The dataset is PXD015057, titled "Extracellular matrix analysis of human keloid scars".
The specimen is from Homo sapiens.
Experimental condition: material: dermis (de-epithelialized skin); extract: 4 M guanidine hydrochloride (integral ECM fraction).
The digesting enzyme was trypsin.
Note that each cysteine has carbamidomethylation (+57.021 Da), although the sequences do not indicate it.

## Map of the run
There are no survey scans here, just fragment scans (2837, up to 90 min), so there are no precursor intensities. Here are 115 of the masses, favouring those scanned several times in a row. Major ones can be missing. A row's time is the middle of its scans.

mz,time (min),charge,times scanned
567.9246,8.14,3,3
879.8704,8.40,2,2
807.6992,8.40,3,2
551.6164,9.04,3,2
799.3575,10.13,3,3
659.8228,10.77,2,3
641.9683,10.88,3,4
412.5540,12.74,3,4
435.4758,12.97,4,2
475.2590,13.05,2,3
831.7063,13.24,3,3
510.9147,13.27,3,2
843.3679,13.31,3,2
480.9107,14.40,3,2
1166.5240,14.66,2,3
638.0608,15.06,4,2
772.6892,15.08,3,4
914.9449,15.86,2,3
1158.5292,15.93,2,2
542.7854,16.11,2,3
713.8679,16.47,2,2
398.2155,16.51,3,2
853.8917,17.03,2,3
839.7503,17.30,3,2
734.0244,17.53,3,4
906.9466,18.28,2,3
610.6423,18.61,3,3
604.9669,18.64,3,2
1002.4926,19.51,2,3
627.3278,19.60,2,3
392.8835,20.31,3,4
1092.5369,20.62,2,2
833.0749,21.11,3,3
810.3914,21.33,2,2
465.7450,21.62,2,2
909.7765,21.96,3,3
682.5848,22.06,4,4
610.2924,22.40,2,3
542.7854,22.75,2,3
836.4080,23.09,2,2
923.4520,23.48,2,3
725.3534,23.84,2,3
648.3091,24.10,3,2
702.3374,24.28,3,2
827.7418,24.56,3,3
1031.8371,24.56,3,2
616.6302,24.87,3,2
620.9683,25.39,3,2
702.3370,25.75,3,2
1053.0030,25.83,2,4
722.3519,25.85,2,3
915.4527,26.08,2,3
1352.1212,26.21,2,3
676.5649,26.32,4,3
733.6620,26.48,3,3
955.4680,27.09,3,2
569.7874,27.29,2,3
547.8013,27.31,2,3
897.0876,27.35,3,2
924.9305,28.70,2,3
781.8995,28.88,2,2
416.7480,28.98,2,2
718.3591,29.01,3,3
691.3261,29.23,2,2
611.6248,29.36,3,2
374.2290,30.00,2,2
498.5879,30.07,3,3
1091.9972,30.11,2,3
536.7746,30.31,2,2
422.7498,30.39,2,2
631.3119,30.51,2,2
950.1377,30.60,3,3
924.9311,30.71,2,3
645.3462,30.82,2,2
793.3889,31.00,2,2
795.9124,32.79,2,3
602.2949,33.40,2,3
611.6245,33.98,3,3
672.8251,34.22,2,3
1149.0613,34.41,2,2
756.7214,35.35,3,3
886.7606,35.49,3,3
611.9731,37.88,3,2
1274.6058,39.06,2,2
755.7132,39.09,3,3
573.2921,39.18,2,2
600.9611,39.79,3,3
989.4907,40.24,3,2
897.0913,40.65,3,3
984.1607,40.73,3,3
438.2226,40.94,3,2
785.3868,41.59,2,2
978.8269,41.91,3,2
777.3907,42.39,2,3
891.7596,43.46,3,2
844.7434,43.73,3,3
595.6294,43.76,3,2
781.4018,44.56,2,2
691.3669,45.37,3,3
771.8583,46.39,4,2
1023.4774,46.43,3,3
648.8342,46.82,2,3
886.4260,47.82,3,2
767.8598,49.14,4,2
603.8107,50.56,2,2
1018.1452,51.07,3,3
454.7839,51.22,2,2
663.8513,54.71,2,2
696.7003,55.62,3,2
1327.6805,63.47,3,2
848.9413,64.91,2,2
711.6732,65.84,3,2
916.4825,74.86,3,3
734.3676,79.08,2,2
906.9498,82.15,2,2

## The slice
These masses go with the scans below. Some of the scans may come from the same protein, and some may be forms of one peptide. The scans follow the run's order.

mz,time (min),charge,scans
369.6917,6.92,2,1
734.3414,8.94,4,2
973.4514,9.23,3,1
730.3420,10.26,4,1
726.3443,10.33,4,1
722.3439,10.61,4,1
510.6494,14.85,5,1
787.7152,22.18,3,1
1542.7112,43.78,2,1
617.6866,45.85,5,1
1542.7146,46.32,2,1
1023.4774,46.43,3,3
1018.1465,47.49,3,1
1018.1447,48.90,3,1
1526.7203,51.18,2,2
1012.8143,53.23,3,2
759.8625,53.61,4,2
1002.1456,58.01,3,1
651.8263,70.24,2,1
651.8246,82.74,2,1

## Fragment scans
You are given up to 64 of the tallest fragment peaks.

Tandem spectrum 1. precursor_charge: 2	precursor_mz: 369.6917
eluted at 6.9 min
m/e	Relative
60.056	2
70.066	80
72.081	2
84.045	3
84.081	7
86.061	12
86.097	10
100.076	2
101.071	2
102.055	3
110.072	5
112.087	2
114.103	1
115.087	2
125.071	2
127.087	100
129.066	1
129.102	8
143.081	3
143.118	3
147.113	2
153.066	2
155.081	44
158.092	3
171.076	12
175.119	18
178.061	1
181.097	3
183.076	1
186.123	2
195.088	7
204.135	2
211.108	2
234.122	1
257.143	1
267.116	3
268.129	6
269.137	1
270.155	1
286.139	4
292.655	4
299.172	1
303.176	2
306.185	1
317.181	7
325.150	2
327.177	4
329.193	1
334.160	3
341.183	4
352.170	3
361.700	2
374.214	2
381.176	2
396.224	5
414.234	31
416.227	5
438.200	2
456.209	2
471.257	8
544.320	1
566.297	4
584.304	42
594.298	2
Best hit: GPP[Oxidation]GPP[Oxidation]GK
Confidence in the match: leaning
From: Collagen alpha-1(I) chain (COL1A1, P02452) (or a close relative), if the peptide is right
Fragment matches:
70.066  imm P
84.081  imm K-17
127.087  a2
129.102  y1-18
143.081  internal P[Oxidation]G-28
147.113  y1
155.081  b2
171.076  internal P[Oxidation]G
186.123  y2-18
204.135  y2
211.108  internal PP[Oxidation]
268.129  b3
292.655  y6^2
299.172  y3-18
317.181  y3
325.150  b4
341.183  y7^2
381.176  internal P[Oxidation]GPP[Oxidation]
396.224  y4-18
414.234  y4
438.200  internal P[Oxidation]GPP[Oxidation]G
471.257  y5
584.304  y6

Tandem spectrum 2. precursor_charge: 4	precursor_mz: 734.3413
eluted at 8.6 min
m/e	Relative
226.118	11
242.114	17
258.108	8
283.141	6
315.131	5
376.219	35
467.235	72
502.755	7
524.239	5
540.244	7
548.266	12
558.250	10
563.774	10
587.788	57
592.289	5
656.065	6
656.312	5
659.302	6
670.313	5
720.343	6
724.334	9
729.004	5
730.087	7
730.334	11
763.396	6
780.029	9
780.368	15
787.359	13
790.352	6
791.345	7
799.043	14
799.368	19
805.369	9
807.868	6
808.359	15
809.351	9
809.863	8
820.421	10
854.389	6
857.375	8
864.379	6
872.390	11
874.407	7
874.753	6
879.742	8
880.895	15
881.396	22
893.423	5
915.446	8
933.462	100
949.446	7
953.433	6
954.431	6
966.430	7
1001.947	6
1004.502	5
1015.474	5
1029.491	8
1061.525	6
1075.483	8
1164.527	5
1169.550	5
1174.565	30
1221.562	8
Best hit: GPSGPQGP[Oxidation]GGPP[Oxidation]GP[Oxidation]KGNSGEP[Oxidation]GAP[Oxidation]GSKGDTGAK
Confidence in the match: doubtful
Also possible: GP[Oxidation]SGPQGPGGPP[Oxidation]GP[Oxidation]KGNSGEP[Oxidation]GAP[Oxidation]GSKGDTGAK (doubtful); GPSGP[Oxidation]QGPGGPP[Oxidation]GP[Oxidation]KGNSGEP[Oxidation]GAP[Oxidation]GSKGDTGAK (doubtful)
From: Collagen alpha-1(I) chain (COL1A1, P02452), if the peptide is right
Fragment matches for the leading candidate:
226.118  internal PQ
242.114  b3
258.108  internal P[Oxidation]GS
283.141  internal GPQ
376.219  y4
467.235  y10^2
502.755  y11^2
524.239  b6
540.244  y18^3
548.266  y6
558.250  internal P[Oxidation]GSKGD
587.788  y13^2
724.334  y16^2
730.087  prec-17^4
730.334  prec-17^4+i
763.396  y8
780.368  a10
790.352  b10-18
791.345  b10-17
807.868  b19-17^2
808.359  b10
809.863  y18^2
820.421  y9
872.390  b20-17^2
880.895  b20^2
881.396  b20^2+i
915.446  y10-18
933.462  y10
1004.502  y11
1015.474  y22^2
1061.525  y12
1075.483  b13
1174.565  y13

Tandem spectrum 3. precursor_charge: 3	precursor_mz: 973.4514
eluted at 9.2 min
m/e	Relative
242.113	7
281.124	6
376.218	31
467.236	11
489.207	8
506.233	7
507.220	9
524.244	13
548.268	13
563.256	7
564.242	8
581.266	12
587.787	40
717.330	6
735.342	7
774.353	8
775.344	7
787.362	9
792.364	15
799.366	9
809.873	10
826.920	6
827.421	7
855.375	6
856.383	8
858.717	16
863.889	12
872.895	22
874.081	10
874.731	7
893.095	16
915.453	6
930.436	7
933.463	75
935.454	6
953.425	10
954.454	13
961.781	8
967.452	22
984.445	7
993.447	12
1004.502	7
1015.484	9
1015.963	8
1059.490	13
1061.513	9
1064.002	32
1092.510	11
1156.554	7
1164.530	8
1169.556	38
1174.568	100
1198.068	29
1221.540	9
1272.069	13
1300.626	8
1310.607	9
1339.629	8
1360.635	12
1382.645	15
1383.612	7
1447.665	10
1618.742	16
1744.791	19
Best hit: GPSGPQGPGGPP[Oxidation]GP[Oxidation]KGNSGEP[Oxidation]GAP[Oxidation]GSKGDTGAK
Confidence in the match: leaning
From: Collagen alpha-1(I) chain (COL1A1, P02452), if the peptide is right
Fragment matches:
242.113  b3
281.124  b4-18
376.218  y4
467.236  y10^2
506.233  b6-18
507.220  b6-17
524.244  b6
548.268  y6
563.256  b7-18
564.242  b7-17
581.266  b7
587.787  y13^2
717.330  b9-18
735.342  b9
774.353  b10-18
775.344  b10-17
792.364  b10
799.366  b19-18^2
809.873  y18^2
863.889  b20-18^2
872.895  b20^2
915.453  y10-18
930.436  y20^2
933.463  y10
954.454  y32^3
967.452  prec-18^3
984.445  b12-18
993.447  b23^2
1004.502  y11
1015.484  y22^2
1059.490  b13
1061.513  y12
1064.002  y23^2
1092.510  y24^2
1156.554  y13-18
1169.556  y26^2
1174.568  y13
1198.068  y27^2
1272.069  b29^2
1300.626  b15
1310.607  y29^2
1339.629  b16-18
1360.635  y15
1382.645  y31^2
1447.665  y16
1618.742  y18
1744.791  b20

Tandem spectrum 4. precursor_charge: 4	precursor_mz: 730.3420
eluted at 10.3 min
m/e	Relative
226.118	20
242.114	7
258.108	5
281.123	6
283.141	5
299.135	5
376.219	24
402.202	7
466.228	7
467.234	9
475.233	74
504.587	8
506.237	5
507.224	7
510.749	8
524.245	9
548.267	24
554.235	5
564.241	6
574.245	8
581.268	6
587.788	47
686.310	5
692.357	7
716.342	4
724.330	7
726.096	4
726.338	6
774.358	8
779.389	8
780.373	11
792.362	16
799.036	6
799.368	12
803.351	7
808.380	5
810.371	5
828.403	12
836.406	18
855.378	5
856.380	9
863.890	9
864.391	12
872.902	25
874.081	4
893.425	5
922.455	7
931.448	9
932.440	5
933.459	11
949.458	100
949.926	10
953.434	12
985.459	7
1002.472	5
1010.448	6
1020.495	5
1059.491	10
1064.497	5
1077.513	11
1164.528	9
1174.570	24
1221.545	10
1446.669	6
Best hit: unknown

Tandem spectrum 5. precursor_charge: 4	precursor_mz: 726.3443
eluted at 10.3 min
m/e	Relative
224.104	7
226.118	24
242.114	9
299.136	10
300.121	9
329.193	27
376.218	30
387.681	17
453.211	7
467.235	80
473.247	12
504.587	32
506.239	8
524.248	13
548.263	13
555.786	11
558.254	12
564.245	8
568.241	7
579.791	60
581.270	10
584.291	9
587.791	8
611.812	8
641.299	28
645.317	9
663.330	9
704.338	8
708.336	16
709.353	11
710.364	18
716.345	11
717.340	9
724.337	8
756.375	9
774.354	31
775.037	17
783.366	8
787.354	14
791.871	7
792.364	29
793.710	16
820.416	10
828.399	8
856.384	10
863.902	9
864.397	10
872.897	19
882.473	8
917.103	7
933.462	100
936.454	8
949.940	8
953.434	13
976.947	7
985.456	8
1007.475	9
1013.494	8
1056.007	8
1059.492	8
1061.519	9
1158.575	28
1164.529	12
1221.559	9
Best hit: GPSGPQGPGGPP[Oxidation]GP[Oxidation]KGNSGEPGAP[Oxidation]GSKGDTGAK
Confidence in the match: doubtful
From: Collagen alpha-1(I) chain (COL1A1, P02452), if the peptide is right
Fragment matches:
224.104  b3-18
226.118  internal PQ
242.114  b3
299.136  b4
376.218  y4
467.235  y10^2
506.239  b6-18
524.248  b6
548.263  y6
558.254  internal P[Oxidation]GSKGD
564.245  b7-17
579.791  y13^2
581.270  b7
704.338  y23^3
716.345  y16^2
717.340  b9-18
774.354  b10-18
792.364  b10
793.710  y27^3
820.416  y9
863.902  b20-18^2
864.397  b20-17^2
872.897  b20^2
933.462  y10
949.940  b22^2
976.947  b23-17^2
985.456  b23^2
1007.475  y22^2
1056.007  y23^2
1059.492  b13
1061.519  y12
1158.575  y13

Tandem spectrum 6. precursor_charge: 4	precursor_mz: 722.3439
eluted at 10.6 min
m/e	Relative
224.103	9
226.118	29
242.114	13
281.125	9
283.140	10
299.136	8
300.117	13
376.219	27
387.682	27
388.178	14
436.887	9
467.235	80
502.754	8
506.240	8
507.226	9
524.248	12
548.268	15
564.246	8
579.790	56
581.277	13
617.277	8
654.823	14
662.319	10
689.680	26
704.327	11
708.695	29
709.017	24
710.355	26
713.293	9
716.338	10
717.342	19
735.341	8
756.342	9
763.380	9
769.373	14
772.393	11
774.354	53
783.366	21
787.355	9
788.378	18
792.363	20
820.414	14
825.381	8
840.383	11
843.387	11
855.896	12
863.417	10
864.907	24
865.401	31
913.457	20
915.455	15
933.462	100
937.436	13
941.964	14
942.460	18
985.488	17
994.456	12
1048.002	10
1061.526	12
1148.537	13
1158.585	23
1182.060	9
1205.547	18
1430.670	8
Best hit: GPSGPQGPGGPP[Oxidation]GPKGNSGEPGAP[Oxidation]GSKGDTGAK
Confidence in the match: doubtful
From: Collagen alpha-1(I) chain (COL1A1, P02452), if the peptide is right
Fragment matches:
224.103  b3-18
226.118  internal PQ
242.114  b3
281.125  b4-18
283.140  internal GPQ
299.136  b4
376.219  y4
467.235  y10^2
502.754  y11^2
506.240  b6-18
507.226  b6-17
524.248  b6
548.268  y6
564.246  b7-17
579.790  y13^2
662.319  b16-18^2
716.338  y16^2
735.341  b9
769.373  y26^3
774.354  b10-18
788.378  y27^3
792.363  b10
820.414  y9
855.896  b20-18^2
863.417  y29^3
864.907  b20^2
865.401  b20^2+i
915.455  y10-18
933.462  y10
1048.002  y23^2
1061.526  y12
1158.585  y13
1182.060  y27^2

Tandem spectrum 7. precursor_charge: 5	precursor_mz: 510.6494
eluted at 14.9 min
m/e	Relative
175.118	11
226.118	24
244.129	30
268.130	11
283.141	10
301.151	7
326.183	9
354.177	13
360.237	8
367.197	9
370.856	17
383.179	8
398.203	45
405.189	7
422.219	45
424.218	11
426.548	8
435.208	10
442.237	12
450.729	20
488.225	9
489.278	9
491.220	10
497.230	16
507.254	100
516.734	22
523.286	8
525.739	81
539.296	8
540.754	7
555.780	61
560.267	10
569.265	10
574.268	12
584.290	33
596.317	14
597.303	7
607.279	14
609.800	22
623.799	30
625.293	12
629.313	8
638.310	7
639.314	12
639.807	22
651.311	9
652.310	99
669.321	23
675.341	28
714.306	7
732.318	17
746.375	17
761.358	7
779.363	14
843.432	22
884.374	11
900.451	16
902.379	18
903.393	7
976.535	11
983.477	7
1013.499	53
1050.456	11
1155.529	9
Best hit: no peptide assigned

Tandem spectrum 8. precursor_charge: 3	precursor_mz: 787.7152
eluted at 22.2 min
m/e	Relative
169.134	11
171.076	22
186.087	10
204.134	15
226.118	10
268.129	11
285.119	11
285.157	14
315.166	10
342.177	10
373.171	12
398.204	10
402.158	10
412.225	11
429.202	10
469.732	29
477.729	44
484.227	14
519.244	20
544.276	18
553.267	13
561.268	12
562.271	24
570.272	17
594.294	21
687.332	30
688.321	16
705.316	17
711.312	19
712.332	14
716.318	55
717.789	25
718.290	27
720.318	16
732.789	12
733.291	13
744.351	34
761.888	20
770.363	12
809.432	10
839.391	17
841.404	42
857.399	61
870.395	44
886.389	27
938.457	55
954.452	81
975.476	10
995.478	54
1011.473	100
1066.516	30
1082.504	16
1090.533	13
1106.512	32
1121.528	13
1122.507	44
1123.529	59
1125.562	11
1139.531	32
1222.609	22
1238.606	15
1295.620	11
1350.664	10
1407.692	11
Best hit: GDTGAKGEPGPVGVQGPP[Oxidation]GPAGEEGK
Confidence in the match: leaning
From: Collagen alpha-1(I) chain (COL1A1, P02452), if the peptide is right
Fragment matches:
171.076  internal P[Oxidation]G
186.087  internal QG
204.134  y2
226.118  internal GPA
268.129  internal GPP[Oxidation]
285.157  internal GVQ
315.166  y3-18
342.177  internal GVQG
402.158  b5
429.202  y9^2
477.729  y10^2
484.227  b11^2
519.244  y5
553.267  b13-18^2
561.268  y12-18^2
562.271  b13^2
570.272  y12^2
687.332  y7
688.321  a8
716.318  b8
744.351  y8
839.391  y9-18
857.399  y9
870.395  b10
954.452  y10
1011.473  y11
1066.516  b12
1106.512  b13-17
1121.528  y12-18
1122.507  y12-17
1123.529  b13
1139.531  y12
1222.609  b14
1238.606  y13
1295.620  y14
1350.664  b15
1407.692  b16

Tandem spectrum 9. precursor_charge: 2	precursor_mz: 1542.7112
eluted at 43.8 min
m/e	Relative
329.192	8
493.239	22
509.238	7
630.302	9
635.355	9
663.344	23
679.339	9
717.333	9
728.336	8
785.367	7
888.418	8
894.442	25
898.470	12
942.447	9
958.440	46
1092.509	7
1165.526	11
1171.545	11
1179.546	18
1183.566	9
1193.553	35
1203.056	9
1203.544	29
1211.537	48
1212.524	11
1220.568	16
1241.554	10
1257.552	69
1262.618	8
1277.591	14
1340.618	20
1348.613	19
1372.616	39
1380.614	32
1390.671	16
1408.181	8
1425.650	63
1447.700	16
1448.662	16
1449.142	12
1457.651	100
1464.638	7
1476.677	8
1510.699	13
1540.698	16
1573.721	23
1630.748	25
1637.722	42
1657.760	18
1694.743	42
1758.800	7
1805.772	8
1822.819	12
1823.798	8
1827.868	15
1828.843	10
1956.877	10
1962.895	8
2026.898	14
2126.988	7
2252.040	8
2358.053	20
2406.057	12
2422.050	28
Best hit: GLPGPP[Oxidation]GAP[Oxidation]GPQGFQGPPGEP[Oxidation]GEP[Oxidation]GASGP[Oxidation]MGPR
Confidence in the match: doubtful
Also possible: GLP[Oxidation]GPPGAP[Oxidation]GPQGFQGPPGEP[Oxidation]GEP[Oxidation]GASGPM[Oxidation]GPR (doubtful); GLPGPP[Oxidation]GAP[Oxidation]GPQGFQGPPGEP[Oxidation]GEP[Oxidation]GASGPM[Oxidation]GPR (doubtful)
From: Collagen alpha-1(I) chain (COL1A1, P02452), if the peptide is right
Fragment matches for the leading candidate:
329.192  y3
493.239  internal PGPP[Oxidation]GA
509.238  internal PP[Oxidation]GAP[Oxidation]G
630.302  y6
635.355  a8
663.344  b8
717.333  y7
958.440  y10
1211.537  y25^2
1257.552  y13
1262.618  b14
1380.614  y29^2
1390.671  b15
1447.700  b16
1448.662  y31-18^2
1449.142  y31-17^2
1457.651  y31^2
1637.722  y17
1694.743  y18
1805.772  y19-17
1822.819  y19
1827.868  b20
2026.898  y21
2126.988  b23
2422.050  y25

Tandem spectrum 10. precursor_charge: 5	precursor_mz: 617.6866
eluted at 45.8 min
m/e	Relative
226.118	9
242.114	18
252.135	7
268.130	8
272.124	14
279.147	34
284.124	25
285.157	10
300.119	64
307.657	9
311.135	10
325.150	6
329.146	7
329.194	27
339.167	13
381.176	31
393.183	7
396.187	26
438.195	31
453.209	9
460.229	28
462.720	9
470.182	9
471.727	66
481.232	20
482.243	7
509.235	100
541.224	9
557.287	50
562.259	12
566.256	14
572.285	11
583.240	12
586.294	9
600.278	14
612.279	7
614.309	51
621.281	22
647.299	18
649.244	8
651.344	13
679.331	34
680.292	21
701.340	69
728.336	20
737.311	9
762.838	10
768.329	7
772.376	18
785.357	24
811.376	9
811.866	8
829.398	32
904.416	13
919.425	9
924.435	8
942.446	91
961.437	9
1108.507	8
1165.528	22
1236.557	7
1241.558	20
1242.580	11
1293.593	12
Best hit: GLP[Oxidation]GPP[Oxidation]GAP[Oxidation]GPQGFQGPPGEP[Oxidation]GEP[Oxidation]GASGPMGPR
Confidence in the match: doubtful
From: Collagen alpha-1(I) chain (COL1A1, P02452), if the peptide is right
Fragment matches:
226.118  internal PQ
242.114  internal P[Oxidation]GA
252.135  internal GPP
268.130  internal P[Oxidation]GP
279.147  y5^2
284.124  internal PGE
300.119  internal GEP[Oxidation]
307.657  y6^2
325.150  internal GPP[Oxidation]G
329.146  internal P[Oxidation]GAS
329.194  y3
339.167  internal PP[Oxidation]GA
381.176  internal P[Oxidation]GPP[Oxidation]
396.187  internal P[Oxidation]GPQ
453.209  internal P[Oxidation]GPQG
460.229  y4
462.720  y10-18^2
471.727  y10^2
509.235  internal P[Oxidation]GPP[Oxidation]GA
541.224  internal P[Oxidation]GEP[Oxidation]GA
557.287  y5
600.278  internal P[Oxidation]GPQGF
612.279  y13-18^2
614.309  y6
621.281  y13^2
701.340  y7
762.838  y16^2
772.376  y8
829.398  y9
924.435  y10-18
942.446  y10
1241.558  y13

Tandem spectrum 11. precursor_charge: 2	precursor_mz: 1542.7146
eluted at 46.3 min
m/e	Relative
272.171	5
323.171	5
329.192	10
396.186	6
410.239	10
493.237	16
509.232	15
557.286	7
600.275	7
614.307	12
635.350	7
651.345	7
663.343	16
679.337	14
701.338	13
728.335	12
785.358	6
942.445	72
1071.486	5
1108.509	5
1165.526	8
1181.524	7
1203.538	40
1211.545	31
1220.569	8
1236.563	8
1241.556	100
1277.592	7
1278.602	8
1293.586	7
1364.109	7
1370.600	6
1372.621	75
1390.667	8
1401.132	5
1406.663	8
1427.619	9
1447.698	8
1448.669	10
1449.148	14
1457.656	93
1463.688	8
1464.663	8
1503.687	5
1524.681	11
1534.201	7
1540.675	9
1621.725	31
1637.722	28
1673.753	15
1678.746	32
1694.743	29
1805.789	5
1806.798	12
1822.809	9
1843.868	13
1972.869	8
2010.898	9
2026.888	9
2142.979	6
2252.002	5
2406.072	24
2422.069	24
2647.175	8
Best hit: GLP[Oxidation]GPP[Oxidation]GAP[Oxidation]GPQGFQGPPGEP[Oxidation]GEP[Oxidation]GASGPMGPR
Confidence in the match: doubtful
Also possible: GLP[Oxidation]GPPGAP[Oxidation]GPQGFQGPP[Oxidation]GEP[Oxidation]GEP[Oxidation]GASGPMGPR (doubtful); GLP[Oxidation]GPP[Oxidation]GAPGP[Oxidation]QGFQGPPGEP[Oxidation]GEP[Oxidation]GASGPMGPR (doubtful); GLP[Oxidation]GPPGAP[Oxidation]GP[Oxidation]QGFQGPPGEP[Oxidation]GEP[Oxidation]GASGPMGPR (doubtful)
From: Collagen alpha-1(I) chain (COL1A1, P02452), if the peptide is right
Fragment matches for the leading candidate:
272.171  y2
323.171  b4-18
329.192  y3
396.186  internal P[Oxidation]GPQ
509.232  internal P[Oxidation]GPP[Oxidation]GA
557.286  y5
600.275  internal P[Oxidation]GPQGF
614.307  y6
651.345  a8
679.337  b8
701.338  y7
942.445  y10
1071.486  y11
1203.538  y25^2
1241.556  y13
1278.602  b14
1364.109  y29-17^2
1370.600  y14
1372.621  y29^2
1401.132  y30^2
1406.663  b15
1427.619  y15
1449.148  y31-17^2
1457.656  y31^2
1463.688  b16
1524.681  y16
1534.201  prec-17^2
1621.725  y17
1678.746  y18
1806.798  y19
1843.868  b20
2010.898  y21
2142.979  b23
2406.072  y25
2647.175  y28

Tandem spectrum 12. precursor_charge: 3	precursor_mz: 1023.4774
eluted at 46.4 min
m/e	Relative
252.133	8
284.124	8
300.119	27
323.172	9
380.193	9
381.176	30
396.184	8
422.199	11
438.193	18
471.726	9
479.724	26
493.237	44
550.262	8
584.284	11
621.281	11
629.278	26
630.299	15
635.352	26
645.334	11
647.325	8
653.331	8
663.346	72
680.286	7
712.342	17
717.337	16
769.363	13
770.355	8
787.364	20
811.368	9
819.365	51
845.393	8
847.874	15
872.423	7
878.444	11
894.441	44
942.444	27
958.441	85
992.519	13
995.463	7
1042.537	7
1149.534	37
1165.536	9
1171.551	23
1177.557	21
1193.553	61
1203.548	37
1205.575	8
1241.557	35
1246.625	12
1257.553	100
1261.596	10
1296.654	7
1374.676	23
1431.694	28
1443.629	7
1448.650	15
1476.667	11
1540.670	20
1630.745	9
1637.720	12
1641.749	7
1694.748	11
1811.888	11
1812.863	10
Best hit: GLP[Oxidation]GPPGAPGPQGFQGPPGEP[Oxidation]GEP[Oxidation]GASGPM[Oxidation]GPR
Confidence in the match: doubtful
Also possible: GLP[Oxidation]GPPGAPGPQGFQGPPGEP[Oxidation]GEP[Oxidation]GASGP[Oxidation]MGPR (doubtful); GLP[Oxidation]GPPGAPGPQGFQGPPGEP[Oxidation]GEP[Oxidation]GASGPMGP[Oxidation]R (doubtful)
From: Collagen alpha-1(I) chain (COL1A1, P02452), if the peptide is right
Fragment matches for the leading candidate:
252.133  internal GPP
284.124  internal PGE
300.119  internal GEP[Oxidation]
323.172  b4-18
380.193  internal PGPQ
381.176  internal PPGE
479.724  y10^2
493.237  internal P[Oxidation]GPPGA
584.284  internal PGPQGF
629.278  y13^2
630.299  y6
635.352  a8
645.334  b8-18
663.346  b8
717.337  y7
770.355  y8-18
787.364  y17-64^2
819.365  y17^2
845.393  y9
847.874  y18^2
894.441  y10-64
958.441  y10
1042.537  b12
1171.551  y25-64^2
1193.553  y13-64
1203.548  y25^2
1246.625  b14
1257.553  y13
1374.676  b15
1431.694  b16
1443.629  y15
1476.667  y16-64
1540.670  y16
1630.745  y18-64
1637.720  y17
1694.748  y18
1811.888  b20

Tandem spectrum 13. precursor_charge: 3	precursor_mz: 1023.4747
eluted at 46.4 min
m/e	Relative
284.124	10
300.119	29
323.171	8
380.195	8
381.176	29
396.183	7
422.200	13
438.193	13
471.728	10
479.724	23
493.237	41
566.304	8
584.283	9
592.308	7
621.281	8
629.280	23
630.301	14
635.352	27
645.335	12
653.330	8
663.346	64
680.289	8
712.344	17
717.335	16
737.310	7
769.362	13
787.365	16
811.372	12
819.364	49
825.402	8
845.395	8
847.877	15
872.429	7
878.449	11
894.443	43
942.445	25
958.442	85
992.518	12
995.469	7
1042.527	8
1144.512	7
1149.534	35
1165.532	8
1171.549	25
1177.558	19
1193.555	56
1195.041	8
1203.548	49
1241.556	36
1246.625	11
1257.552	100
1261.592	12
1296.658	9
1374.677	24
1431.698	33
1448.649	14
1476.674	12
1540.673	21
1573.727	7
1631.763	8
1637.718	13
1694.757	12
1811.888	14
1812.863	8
Best hit: GLP[Oxidation]GPPGAPGPQGFQGPPGEP[Oxidation]GEP[Oxidation]GASGP[Oxidation]MGPR
Confidence in the match: doubtful
Also possible: GLP[Oxidation]GPPGAPGPQGFQGPPGEP[Oxidation]GEP[Oxidation]GASGPMGP[Oxidation]R (doubtful); GLP[Oxidation]GPPGAPGPQGFQGPPGEP[Oxidation]GEP[Oxidation]GASGPM[Oxidation]GPR (doubtful)
From: Collagen alpha-1(I) chain (COL1A1, P02452), if the peptide is right
Fragment matches for the leading candidate:
284.124  internal PGE
300.119  internal GEP[Oxidation]
323.171  b4-18
380.195  internal PGPQ
381.176  internal PPGE
422.200  internal P[Oxidation]GPPG
479.724  y10^2
493.237  internal P[Oxidation]GPPGA
584.283  internal PGPQGF
592.308  b7
629.280  y13^2
630.301  y6
635.352  a8
645.335  b8-18
663.346  b8
717.335  y7
819.364  y17^2
845.395  y9
847.877  y18^2
958.442  y10
1042.527  b12
1144.512  y12
1195.041  y25-17^2
1203.548  y25^2
1246.625  b14
1257.552  y13
1374.677  b15
1431.698  b16
1540.673  y16
1637.718  y17
1694.757  y18
1811.888  b20

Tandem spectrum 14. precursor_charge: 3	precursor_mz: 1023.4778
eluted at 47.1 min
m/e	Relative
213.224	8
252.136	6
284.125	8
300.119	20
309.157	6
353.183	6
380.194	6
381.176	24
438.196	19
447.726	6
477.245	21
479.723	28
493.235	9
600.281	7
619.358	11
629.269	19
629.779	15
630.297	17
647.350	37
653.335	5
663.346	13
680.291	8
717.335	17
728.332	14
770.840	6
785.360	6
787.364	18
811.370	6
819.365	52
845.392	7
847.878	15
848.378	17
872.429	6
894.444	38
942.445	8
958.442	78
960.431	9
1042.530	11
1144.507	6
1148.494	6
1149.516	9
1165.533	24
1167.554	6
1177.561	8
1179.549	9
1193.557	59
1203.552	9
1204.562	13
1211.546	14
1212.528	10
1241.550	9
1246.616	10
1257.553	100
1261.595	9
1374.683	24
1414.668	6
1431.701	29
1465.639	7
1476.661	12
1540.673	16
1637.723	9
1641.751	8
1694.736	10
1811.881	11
Best hit: GLPGPPGAP[Oxidation]GPQGFQGPPGEP[Oxidation]GEP[Oxidation]GASGPM[Oxidation]GPR
Confidence in the match: doubtful
Also possible: GLPGPPGAP[Oxidation]GPQGFQGPPGEP[Oxidation]GEP[Oxidation]GASGP[Oxidation]MGPR (doubtful); GLPGPPGAP[Oxidation]GPQGFQGPPGEP[Oxidation]GEP[Oxidation]GASGPMGP[Oxidation]R (doubtful)
From: Collagen alpha-1(I) chain (COL1A1, P02452), if the peptide is right
Fragment matches for the leading candidate:
252.136  internal PGP
284.125  internal PGE
300.119  internal GEP[Oxidation]
309.157  internal GPPG
380.194  internal QGPP
381.176  internal PPGE
447.726  y10-64^2
477.245  internal PGPPGA
479.723  y10^2
600.281  internal P[Oxidation]GPQGF
619.358  a8
630.297  y6
647.350  b8
653.335  y7-64
717.335  y7
770.840  y16^2
787.364  y17-64^2
819.365  y17^2
845.392  y9
847.878  y18^2
848.378  y18^2+i
894.444  y10-64
958.442  y10
1042.530  b12
1144.507  y12
1179.549  y25-64^2
1193.557  y13-64
1211.546  y25^2
1246.616  b14
1257.553  y13
1374.683  b15
1414.668  b16-17
1431.701  b16
1540.673  y16
1637.723  y17
1694.736  y18
1811.881  b20

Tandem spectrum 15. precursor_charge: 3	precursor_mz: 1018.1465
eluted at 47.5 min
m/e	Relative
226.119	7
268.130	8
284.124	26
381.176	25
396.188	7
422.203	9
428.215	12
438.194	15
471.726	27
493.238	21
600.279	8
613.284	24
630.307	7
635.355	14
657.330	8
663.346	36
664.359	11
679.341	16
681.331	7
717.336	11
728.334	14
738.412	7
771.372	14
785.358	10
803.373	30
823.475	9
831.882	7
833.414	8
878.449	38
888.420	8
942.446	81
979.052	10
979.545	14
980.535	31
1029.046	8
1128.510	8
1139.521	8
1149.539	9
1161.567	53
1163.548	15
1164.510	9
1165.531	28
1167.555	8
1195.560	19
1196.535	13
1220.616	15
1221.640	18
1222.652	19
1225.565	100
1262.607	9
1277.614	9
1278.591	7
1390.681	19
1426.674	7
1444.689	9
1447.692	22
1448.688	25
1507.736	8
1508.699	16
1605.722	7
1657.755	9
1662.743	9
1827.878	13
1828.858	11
Best hit: GLP[Oxidation]GPPGAP[Oxidation]GPQGFQGPPGEPGEPGASGPM[Oxidation]GPR
Confidence in the match: doubtful
Also possible: GLP[Oxidation]GPPGAP[Oxidation]GPQGFQGPPGEPGEPGASGP[Oxidation]MGPR (doubtful); GLP[Oxidation]GPPGAP[Oxidation]GPQGFQGPPGEPGEPGASGPMGP[Oxidation]R (doubtful); GLPGPP[Oxidation]GAP[Oxidation]GPQGFQGPPGEPGEPGASGPMGP[Oxidation]R (doubtful)
From: Collagen alpha-1(I) chain (COL1A1, P02452), if the peptide is right
Fragment matches for the leading candidate:
226.119  internal PQ
268.130  internal P[Oxidation]GP
284.124  internal PGE
381.176  internal PPGE
396.188  internal P[Oxidation]GPQ
422.203  internal P[Oxidation]GPPG
471.726  y10^2
493.238  internal P[Oxidation]GPPGA
600.279  internal P[Oxidation]GPQGF
613.284  y13^2
630.307  y6
635.355  a8
663.346  b8
717.336  y7
771.372  y17-64^2
803.373  y17^2
831.882  y18^2
833.414  b10
878.449  y10-64
942.446  y10
1128.510  y12
1161.567  y13-64
1163.548  y25-64^2
1195.560  y25^2
1225.565  y13
1262.607  b14
1390.681  b15
1444.689  y16-64
1447.692  b16
1448.688  b16+i
1508.699  y16
1605.722  y17
1662.743  y18
1827.878  b20

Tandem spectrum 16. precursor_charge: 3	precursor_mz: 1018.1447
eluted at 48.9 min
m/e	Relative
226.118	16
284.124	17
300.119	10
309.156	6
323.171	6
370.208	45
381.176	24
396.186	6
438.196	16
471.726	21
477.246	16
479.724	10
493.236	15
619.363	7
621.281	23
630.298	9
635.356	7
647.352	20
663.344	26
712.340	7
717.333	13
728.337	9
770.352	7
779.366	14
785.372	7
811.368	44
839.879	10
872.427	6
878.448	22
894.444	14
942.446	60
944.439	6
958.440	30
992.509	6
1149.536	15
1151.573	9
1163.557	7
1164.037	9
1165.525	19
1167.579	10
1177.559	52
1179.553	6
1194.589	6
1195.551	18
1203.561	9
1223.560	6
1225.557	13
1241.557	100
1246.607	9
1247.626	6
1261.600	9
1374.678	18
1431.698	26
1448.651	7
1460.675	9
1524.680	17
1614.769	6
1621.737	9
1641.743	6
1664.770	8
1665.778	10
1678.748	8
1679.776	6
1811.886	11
Best hit: GLP[Oxidation]GPPGAPGPQGFQGPPGEP[Oxidation]GEPGASGPM[Oxidation]GPR
Confidence in the match: doubtful
From: Collagen alpha-1(I) chain (COL1A1, P02452), if the peptide is right
Fragment matches:
226.118  internal PQ
284.124  internal PGE
300.119  internal GEP[Oxidation]
309.156  internal GPPG
323.171  b4-18
381.176  internal PPGE
471.726  y10^2
477.246  internal PPGAPG
493.236  internal P[Oxidation]GPPGA
621.281  y13^2
630.298  y6
663.344  b8
717.333  y7
779.366  y17-64^2
811.368  y17^2
839.879  y18^2
878.448  y10-64
942.446  y10
1177.559  y13-64
1195.551  y25^2
1241.557  y13
1374.678  b15
1431.698  b16
1460.675  y16-64
1524.680  y16
1621.737  y17
1678.748  y18
1811.886  b20

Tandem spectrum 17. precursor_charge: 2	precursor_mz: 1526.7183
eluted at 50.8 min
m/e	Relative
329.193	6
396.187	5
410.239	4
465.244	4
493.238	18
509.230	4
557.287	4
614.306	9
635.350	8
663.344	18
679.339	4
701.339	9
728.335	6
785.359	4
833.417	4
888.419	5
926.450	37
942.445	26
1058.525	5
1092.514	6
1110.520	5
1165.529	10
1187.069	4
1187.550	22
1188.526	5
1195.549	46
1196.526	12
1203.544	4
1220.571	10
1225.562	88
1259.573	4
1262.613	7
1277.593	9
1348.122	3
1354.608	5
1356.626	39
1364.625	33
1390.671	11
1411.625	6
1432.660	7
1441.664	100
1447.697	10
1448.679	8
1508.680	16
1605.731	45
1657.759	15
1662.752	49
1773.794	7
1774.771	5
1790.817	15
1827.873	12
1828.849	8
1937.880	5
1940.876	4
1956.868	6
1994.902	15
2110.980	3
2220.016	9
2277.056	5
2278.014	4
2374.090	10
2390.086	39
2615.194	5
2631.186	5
Best hit: GLPGPP[Oxidation]GAP[Oxidation]GPQGFQGPPGEP[Oxidation]GEPGASGPMGPR
Confidence in the match: doubtful
Also possible: GLP[Oxidation]GPPGAP[Oxidation]GPQGFQGPPGEP[Oxidation]GEPGASGPMGPR (doubtful); GLP[Oxidation]GPPGAP[Oxidation]GPQGFQGPPGEPGEP[Oxidation]GASGPMGPR (doubtful)
From: Collagen alpha-1(I) chain (COL1A1, P02452), if the peptide is right
Fragment matches for the leading candidate:
329.193  y3
396.187  internal P[Oxidation]GPQ
493.238  internal PGPP[Oxidation]GA
557.287  y5
614.306  y6
635.350  a8
663.344  b8
701.339  y7
833.417  b10
926.450  y10
1058.525  b12
1110.520  y23^2
1195.549  y25^2
1225.562  y13
1259.573  y27^2
1262.613  b14
1354.608  y14
1364.625  y29^2
1390.671  b15
1411.625  y15
1432.660  y31-18^2
1441.664  y31^2
1447.697  b16
1508.680  y16
1605.731  y17
1662.752  y18
1773.794  y19-17
1790.817  y19
1827.873  b20
1937.880  y20
1994.902  y21
2220.016  y23
2277.056  y24
2390.086  y25
2631.186  y28

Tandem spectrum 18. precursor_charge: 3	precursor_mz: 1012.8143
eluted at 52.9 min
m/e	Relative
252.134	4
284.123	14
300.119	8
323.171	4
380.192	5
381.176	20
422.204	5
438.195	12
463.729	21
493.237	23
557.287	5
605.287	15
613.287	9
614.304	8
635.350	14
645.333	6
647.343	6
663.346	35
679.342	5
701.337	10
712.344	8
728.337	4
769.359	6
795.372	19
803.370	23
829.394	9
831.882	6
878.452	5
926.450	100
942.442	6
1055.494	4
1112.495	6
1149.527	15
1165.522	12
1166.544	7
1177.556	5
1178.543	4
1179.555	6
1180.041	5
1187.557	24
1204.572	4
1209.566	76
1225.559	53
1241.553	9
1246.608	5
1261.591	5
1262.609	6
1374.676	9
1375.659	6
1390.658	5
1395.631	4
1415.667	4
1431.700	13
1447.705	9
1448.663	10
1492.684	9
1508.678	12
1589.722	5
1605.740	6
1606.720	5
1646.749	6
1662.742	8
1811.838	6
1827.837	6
Best hit: GLP[Oxidation]GPPGAPGPQGFQGPP[Oxidation]GEPGEPGASGPMGPR
Confidence in the match: doubtful
Also possible: GLPGPP[Oxidation]GAPGPQGFQGPP[Oxidation]GEPGEPGASGPMGPR (doubtful)
From: Collagen alpha-1(I) chain (COL1A1, P02452), if the peptide is right
Fragment matches for the leading candidate:
252.134  internal GPP
284.123  internal GEP
300.119  internal P[Oxidation]GE
323.171  b4-18
380.192  internal PGPQ
381.176  internal PGEP
422.204  internal P[Oxidation]GPPG
438.195  internal PGEPG
463.729  y10^2
493.237  internal P[Oxidation]GPPGA
557.287  y5
605.287  y13^2
614.304  y6
635.350  a8
645.333  b8-18
663.346  b8
701.337  y7
803.370  y17^2
829.394  y9
831.882  y18^2
926.450  y10
1055.494  y11
1178.543  y25-18^2
1187.557  y25^2
1209.566  y13
1246.608  b14
1374.676  b15
1395.631  y15
1431.700  b16
1508.678  y16
1605.740  y17
1662.742  y18

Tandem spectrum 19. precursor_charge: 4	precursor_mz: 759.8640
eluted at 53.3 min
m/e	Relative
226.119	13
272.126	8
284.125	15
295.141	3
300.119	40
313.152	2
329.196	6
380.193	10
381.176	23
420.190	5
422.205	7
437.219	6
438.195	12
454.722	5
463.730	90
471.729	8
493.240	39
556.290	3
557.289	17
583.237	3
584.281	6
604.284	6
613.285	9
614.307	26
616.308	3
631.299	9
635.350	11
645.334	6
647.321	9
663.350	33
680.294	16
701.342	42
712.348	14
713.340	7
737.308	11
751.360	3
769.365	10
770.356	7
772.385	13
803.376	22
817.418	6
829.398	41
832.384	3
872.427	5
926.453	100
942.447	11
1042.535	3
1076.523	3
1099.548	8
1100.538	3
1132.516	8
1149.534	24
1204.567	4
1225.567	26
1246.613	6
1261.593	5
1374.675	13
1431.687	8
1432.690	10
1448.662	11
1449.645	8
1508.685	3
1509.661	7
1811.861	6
Best hit: GLP[Oxidation]GPPGAPGPQGFQGPPGEP[Oxidation]GEPGASGPMGPR
Confidence in the match: doubtful
Also possible: GLPGPP[Oxidation]GAPGPQGFQGPPGEP[Oxidation]GEPGASGPMGPR (doubtful)
From: Collagen alpha-1(I) chain (COL1A1, P02452), if the peptide is right
Fragment matches for the leading candidate:
226.119  internal PQ
284.125  internal PGE
300.119  internal GEP[Oxidation]
313.152  internal PGAS
329.196  y3
380.193  internal PGPQ
381.176  internal PPGE
422.205  internal P[Oxidation]GPPG
454.722  y10-18^2
463.730  y10^2
493.240  internal P[Oxidation]GPPGA
557.289  y5
583.237  internal PGEP[Oxidation]GE
584.281  internal PGPQGF
604.284  y13-18^2
613.285  y13^2
614.307  y6
635.350  a8
645.334  b8-18
663.350  b8
701.342  y7
772.385  y8
803.376  y17^2
817.418  b10
829.398  y9
926.453  y10
1042.535  b12
1099.548  b13
1225.567  y13
1246.613  b14
1374.675  b15
1431.687  b16
1432.690  b16+i
1508.685  y16
1811.861  b20

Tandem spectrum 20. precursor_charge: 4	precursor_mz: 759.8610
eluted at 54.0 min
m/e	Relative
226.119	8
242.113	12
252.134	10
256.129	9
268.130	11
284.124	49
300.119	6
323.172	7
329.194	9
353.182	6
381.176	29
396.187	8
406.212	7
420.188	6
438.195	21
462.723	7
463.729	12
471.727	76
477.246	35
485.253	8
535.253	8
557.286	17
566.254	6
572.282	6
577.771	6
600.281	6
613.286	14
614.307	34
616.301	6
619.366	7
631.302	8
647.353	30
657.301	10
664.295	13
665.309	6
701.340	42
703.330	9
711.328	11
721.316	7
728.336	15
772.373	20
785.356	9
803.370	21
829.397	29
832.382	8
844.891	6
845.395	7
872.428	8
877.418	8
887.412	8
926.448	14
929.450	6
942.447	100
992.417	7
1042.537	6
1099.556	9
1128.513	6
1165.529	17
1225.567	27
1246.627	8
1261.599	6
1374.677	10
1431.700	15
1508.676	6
Best hit: GLPGPPGAP[Oxidation]GPQGFQGPPGEPGEP[Oxidation]GASGPMGPR
Confidence in the match: tentative
Also possible: GLP[Oxidation]GPPGAPGPQGFQGPPGEPGEP[Oxidation]GASGPMGPR (doubtful)
From: Collagen alpha-1(I) chain (COL1A1, P02452), if the peptide is right
Fragment matches for the leading candidate:
226.119  internal PQ
242.113  internal GAP[Oxidation]
252.134  internal PGP
268.130  internal P[Oxidation]GP
284.124  internal PGE
300.119  internal GEP[Oxidation]
323.172  internal PPGA
329.194  y3
381.176  internal PPGE
396.187  internal P[Oxidation]GPQ
406.212  internal PGPPG
462.723  y10-18^2
471.727  y10^2
477.246  internal PGPPGA
535.253  internal PPGEPG
557.286  y5
600.281  internal P[Oxidation]GPQGF
613.286  y13^2
614.307  y6
647.353  b8
701.340  y7
772.373  y8
803.370  y17^2
829.397  y9
942.447  y10
1042.537  b12
1099.556  b13
1128.513  y12
1225.567  y13
1246.627  b14
1374.677  b15
1431.700  b16
1508.676  y16

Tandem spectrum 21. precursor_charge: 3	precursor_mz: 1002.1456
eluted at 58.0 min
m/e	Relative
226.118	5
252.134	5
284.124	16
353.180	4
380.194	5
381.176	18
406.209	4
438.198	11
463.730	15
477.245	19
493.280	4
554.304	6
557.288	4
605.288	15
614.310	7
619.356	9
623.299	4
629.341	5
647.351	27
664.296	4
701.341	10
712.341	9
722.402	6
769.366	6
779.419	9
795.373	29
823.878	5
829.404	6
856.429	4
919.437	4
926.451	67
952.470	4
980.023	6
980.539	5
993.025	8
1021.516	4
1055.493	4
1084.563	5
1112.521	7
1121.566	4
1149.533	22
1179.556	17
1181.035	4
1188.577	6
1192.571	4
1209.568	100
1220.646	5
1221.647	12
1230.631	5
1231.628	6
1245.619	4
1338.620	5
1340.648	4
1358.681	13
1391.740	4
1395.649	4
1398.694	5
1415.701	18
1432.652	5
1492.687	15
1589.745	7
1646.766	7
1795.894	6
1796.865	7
Best hit: GLPGPPGAPGPQGFQGPPGEPGEPGASGPMGPR
Confidence in the match: confident
From: Collagen alpha-1(I) chain (COL1A1, P02452)
Fragment matches:
226.118  internal PQ
252.134  internal PGP
284.124  internal PGE
380.194  internal PGPQ
381.176  internal PPGE
406.209  internal PGPPG
438.198  internal PGEPG
463.730  y10^2
477.245  internal PGPPGA
557.288  y5
605.288  y13^2
614.310  y6
619.356  a8
629.341  b8-18
647.351  b8
701.341  y7
795.373  y17^2
823.878  y18^2
829.404  y9
926.451  y10
1055.493  y11
1112.521  y12
1179.556  y25^2
1209.568  y13
1230.631  b14
1231.628  b14+i
1338.620  y14
1340.648  y29^2
1358.681  b15
1395.649  y15
1398.694  b16-17
1415.701  b16
1492.687  y16
1589.745  y17
1646.766  y18
1795.894  b20

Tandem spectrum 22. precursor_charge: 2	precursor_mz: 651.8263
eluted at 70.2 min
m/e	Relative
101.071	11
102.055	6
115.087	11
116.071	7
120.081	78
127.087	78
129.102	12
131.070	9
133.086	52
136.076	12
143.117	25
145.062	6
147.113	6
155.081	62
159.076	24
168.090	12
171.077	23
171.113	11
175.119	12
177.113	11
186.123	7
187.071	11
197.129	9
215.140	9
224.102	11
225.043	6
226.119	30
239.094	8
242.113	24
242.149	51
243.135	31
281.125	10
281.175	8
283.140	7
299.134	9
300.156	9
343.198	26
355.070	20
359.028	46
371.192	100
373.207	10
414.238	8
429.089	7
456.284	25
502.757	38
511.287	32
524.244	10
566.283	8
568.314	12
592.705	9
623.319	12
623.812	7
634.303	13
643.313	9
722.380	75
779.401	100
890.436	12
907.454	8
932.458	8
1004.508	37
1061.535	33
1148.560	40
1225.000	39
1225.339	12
Best hit: GPSGPQGPGGPP[Oxidation]GPK
Confidence in the match: tentative
Also possible: GPSGPQGPGGPPGP[Oxidation]K (doubtful)
From: Collagen alpha-1(I) chain (COL1A1, P02452), if the peptide is right
Fragment matches for the leading candidate:
101.071  imm Q
127.087  a2
129.102  y1-18
145.062  internal SG
147.113  y1
155.081  b2
171.077  internal P[Oxidation]G
224.102  b3-18
226.119  internal PQ
242.113  b3
281.125  b4-18
283.140  internal GPQ
299.134  b4
414.238  y4
502.757  y11^2
511.287  y5
524.244  b6
566.283  y13-17^2
568.314  y6
623.319  y14^2
643.313  prec-17^2
722.380  y8
779.401  y9
890.436  y10-17
907.454  y10
1004.508  y11
1061.535  y12
1148.560  y13

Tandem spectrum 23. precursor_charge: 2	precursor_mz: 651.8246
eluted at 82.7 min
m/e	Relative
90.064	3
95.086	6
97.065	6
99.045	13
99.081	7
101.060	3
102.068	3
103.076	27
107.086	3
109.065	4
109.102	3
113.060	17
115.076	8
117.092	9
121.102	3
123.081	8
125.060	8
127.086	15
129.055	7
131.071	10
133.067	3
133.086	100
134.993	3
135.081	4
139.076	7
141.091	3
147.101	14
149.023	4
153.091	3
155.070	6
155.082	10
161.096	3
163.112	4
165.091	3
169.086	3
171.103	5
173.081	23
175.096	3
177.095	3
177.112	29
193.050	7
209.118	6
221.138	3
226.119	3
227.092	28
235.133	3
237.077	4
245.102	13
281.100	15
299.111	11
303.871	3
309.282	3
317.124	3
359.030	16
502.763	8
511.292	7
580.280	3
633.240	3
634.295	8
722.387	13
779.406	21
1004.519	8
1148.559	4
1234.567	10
Best hit: GPSGPQGPGGPP[Oxidation]GPK
Confidence in the match: doubtful
From: Collagen alpha-1(I) chain (COL1A1, P02452), if the peptide is right
Fragment matches:
127.086  a2
155.082  b2
502.763  y11^2
511.292  y5
722.387  y8
779.406  y9
1004.519  y11

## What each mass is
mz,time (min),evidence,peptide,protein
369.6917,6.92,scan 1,GPP[Oxidation]GPP[Oxidation]GK (uncertain),"COL1A1 (or a close relative), if the peptide is right"
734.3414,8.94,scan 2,GPSGPQGP[Oxidation]GGPP[Oxidation]GP[Oxidation]KGNSGEP[Oxidation]GAP[Oxidation]GSKGDTGAK (only a guess),"COL1A1, if the peptide is right"
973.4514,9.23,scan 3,GPSGPQGPGGPP[Oxidation]GP[Oxidation]KGNSGEP[Oxidation]GAP[Oxidation]GSKGDTGAK (uncertain),"COL1A1, if the peptide is right"
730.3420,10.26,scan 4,unlabelled,-
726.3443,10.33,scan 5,GPSGPQGPGGPP[Oxidation]GP[Oxidation]KGNSGEPGAP[Oxidation]GSKGDTGAK (only a guess),"COL1A1, if the peptide is right"
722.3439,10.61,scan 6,GPSGPQGPGGPP[Oxidation]GPKGNSGEPGAP[Oxidation]GSKGDTGAK (only a guess),"COL1A1, if the peptide is right"
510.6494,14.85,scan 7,unlabelled,-
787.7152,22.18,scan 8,GDTGAKGEPGPVGVQGPP[Oxidation]GPAGEEGK (uncertain),"COL1A1, if the peptide is right"
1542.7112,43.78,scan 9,GLPGPP[Oxidation]GAP[Oxidation]GPQGFQGPPGEP[Oxidation]GEP[Oxidation]GASGP[Oxidation]MGPR (only a guess),"COL1A1, if the peptide is right"
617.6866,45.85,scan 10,GLP[Oxidation]GPP[Oxidation]GAP[Oxidation]GPQGFQGPPGEP[Oxidation]GEP[Oxidation]GASGPMGPR (only a guess),"COL1A1, if the peptide is right"
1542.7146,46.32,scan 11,GLP[Oxidation]GPP[Oxidation]GAP[Oxidation]GPQGFQGPPGEP[Oxidation]GEP[Oxidation]GASGPMGPR (only a guess),"COL1A1, if the peptide is right"
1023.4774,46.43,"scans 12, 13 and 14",GLP[Oxidation]GPPGAPGPQGFQGPPGEP[Oxidation]GEP[Oxidation]GASGPM[Oxidation]GPR (only a guess),"COL1A1, if the peptide is right"
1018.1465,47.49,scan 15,GLP[Oxidation]GPPGAP[Oxidation]GPQGFQGPPGEPGEPGASGPM[Oxidation]GPR (only a guess),"COL1A1, if the peptide is right"
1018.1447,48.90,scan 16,GLP[Oxidation]GPPGAPGPQGFQGPPGEP[Oxidation]GEPGASGPM[Oxidation]GPR (only a guess),"COL1A1, if the peptide is right"
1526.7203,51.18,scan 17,GLPGPP[Oxidation]GAP[Oxidation]GPQGFQGPPGEP[Oxidation]GEPGASGPMGPR (only a guess),"COL1A1, if the peptide is right"
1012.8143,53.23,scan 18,GLP[Oxidation]GPPGAPGPQGFQGPP[Oxidation]GEPGEPGASGPMGPR (only a guess),"COL1A1, if the peptide is right"
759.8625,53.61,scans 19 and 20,GLPGPPGAP[Oxidation]GPQGFQGPPGEPGEP[Oxidation]GASGPMGPR (uncertain),"COL1A1, if the peptide is right"
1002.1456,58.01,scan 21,GLPGPPGAPGPQGFQGPPGEPGEPGASGPMGPR,COL1A1
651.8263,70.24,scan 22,GPSGPQGPGGPP[Oxidation]GPK (only a guess),"COL1A1, if the peptide is right"
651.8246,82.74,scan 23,GPSGPQGPGGPP[Oxidation]GPK (only a guess),"COL1A1, if the peptide is right"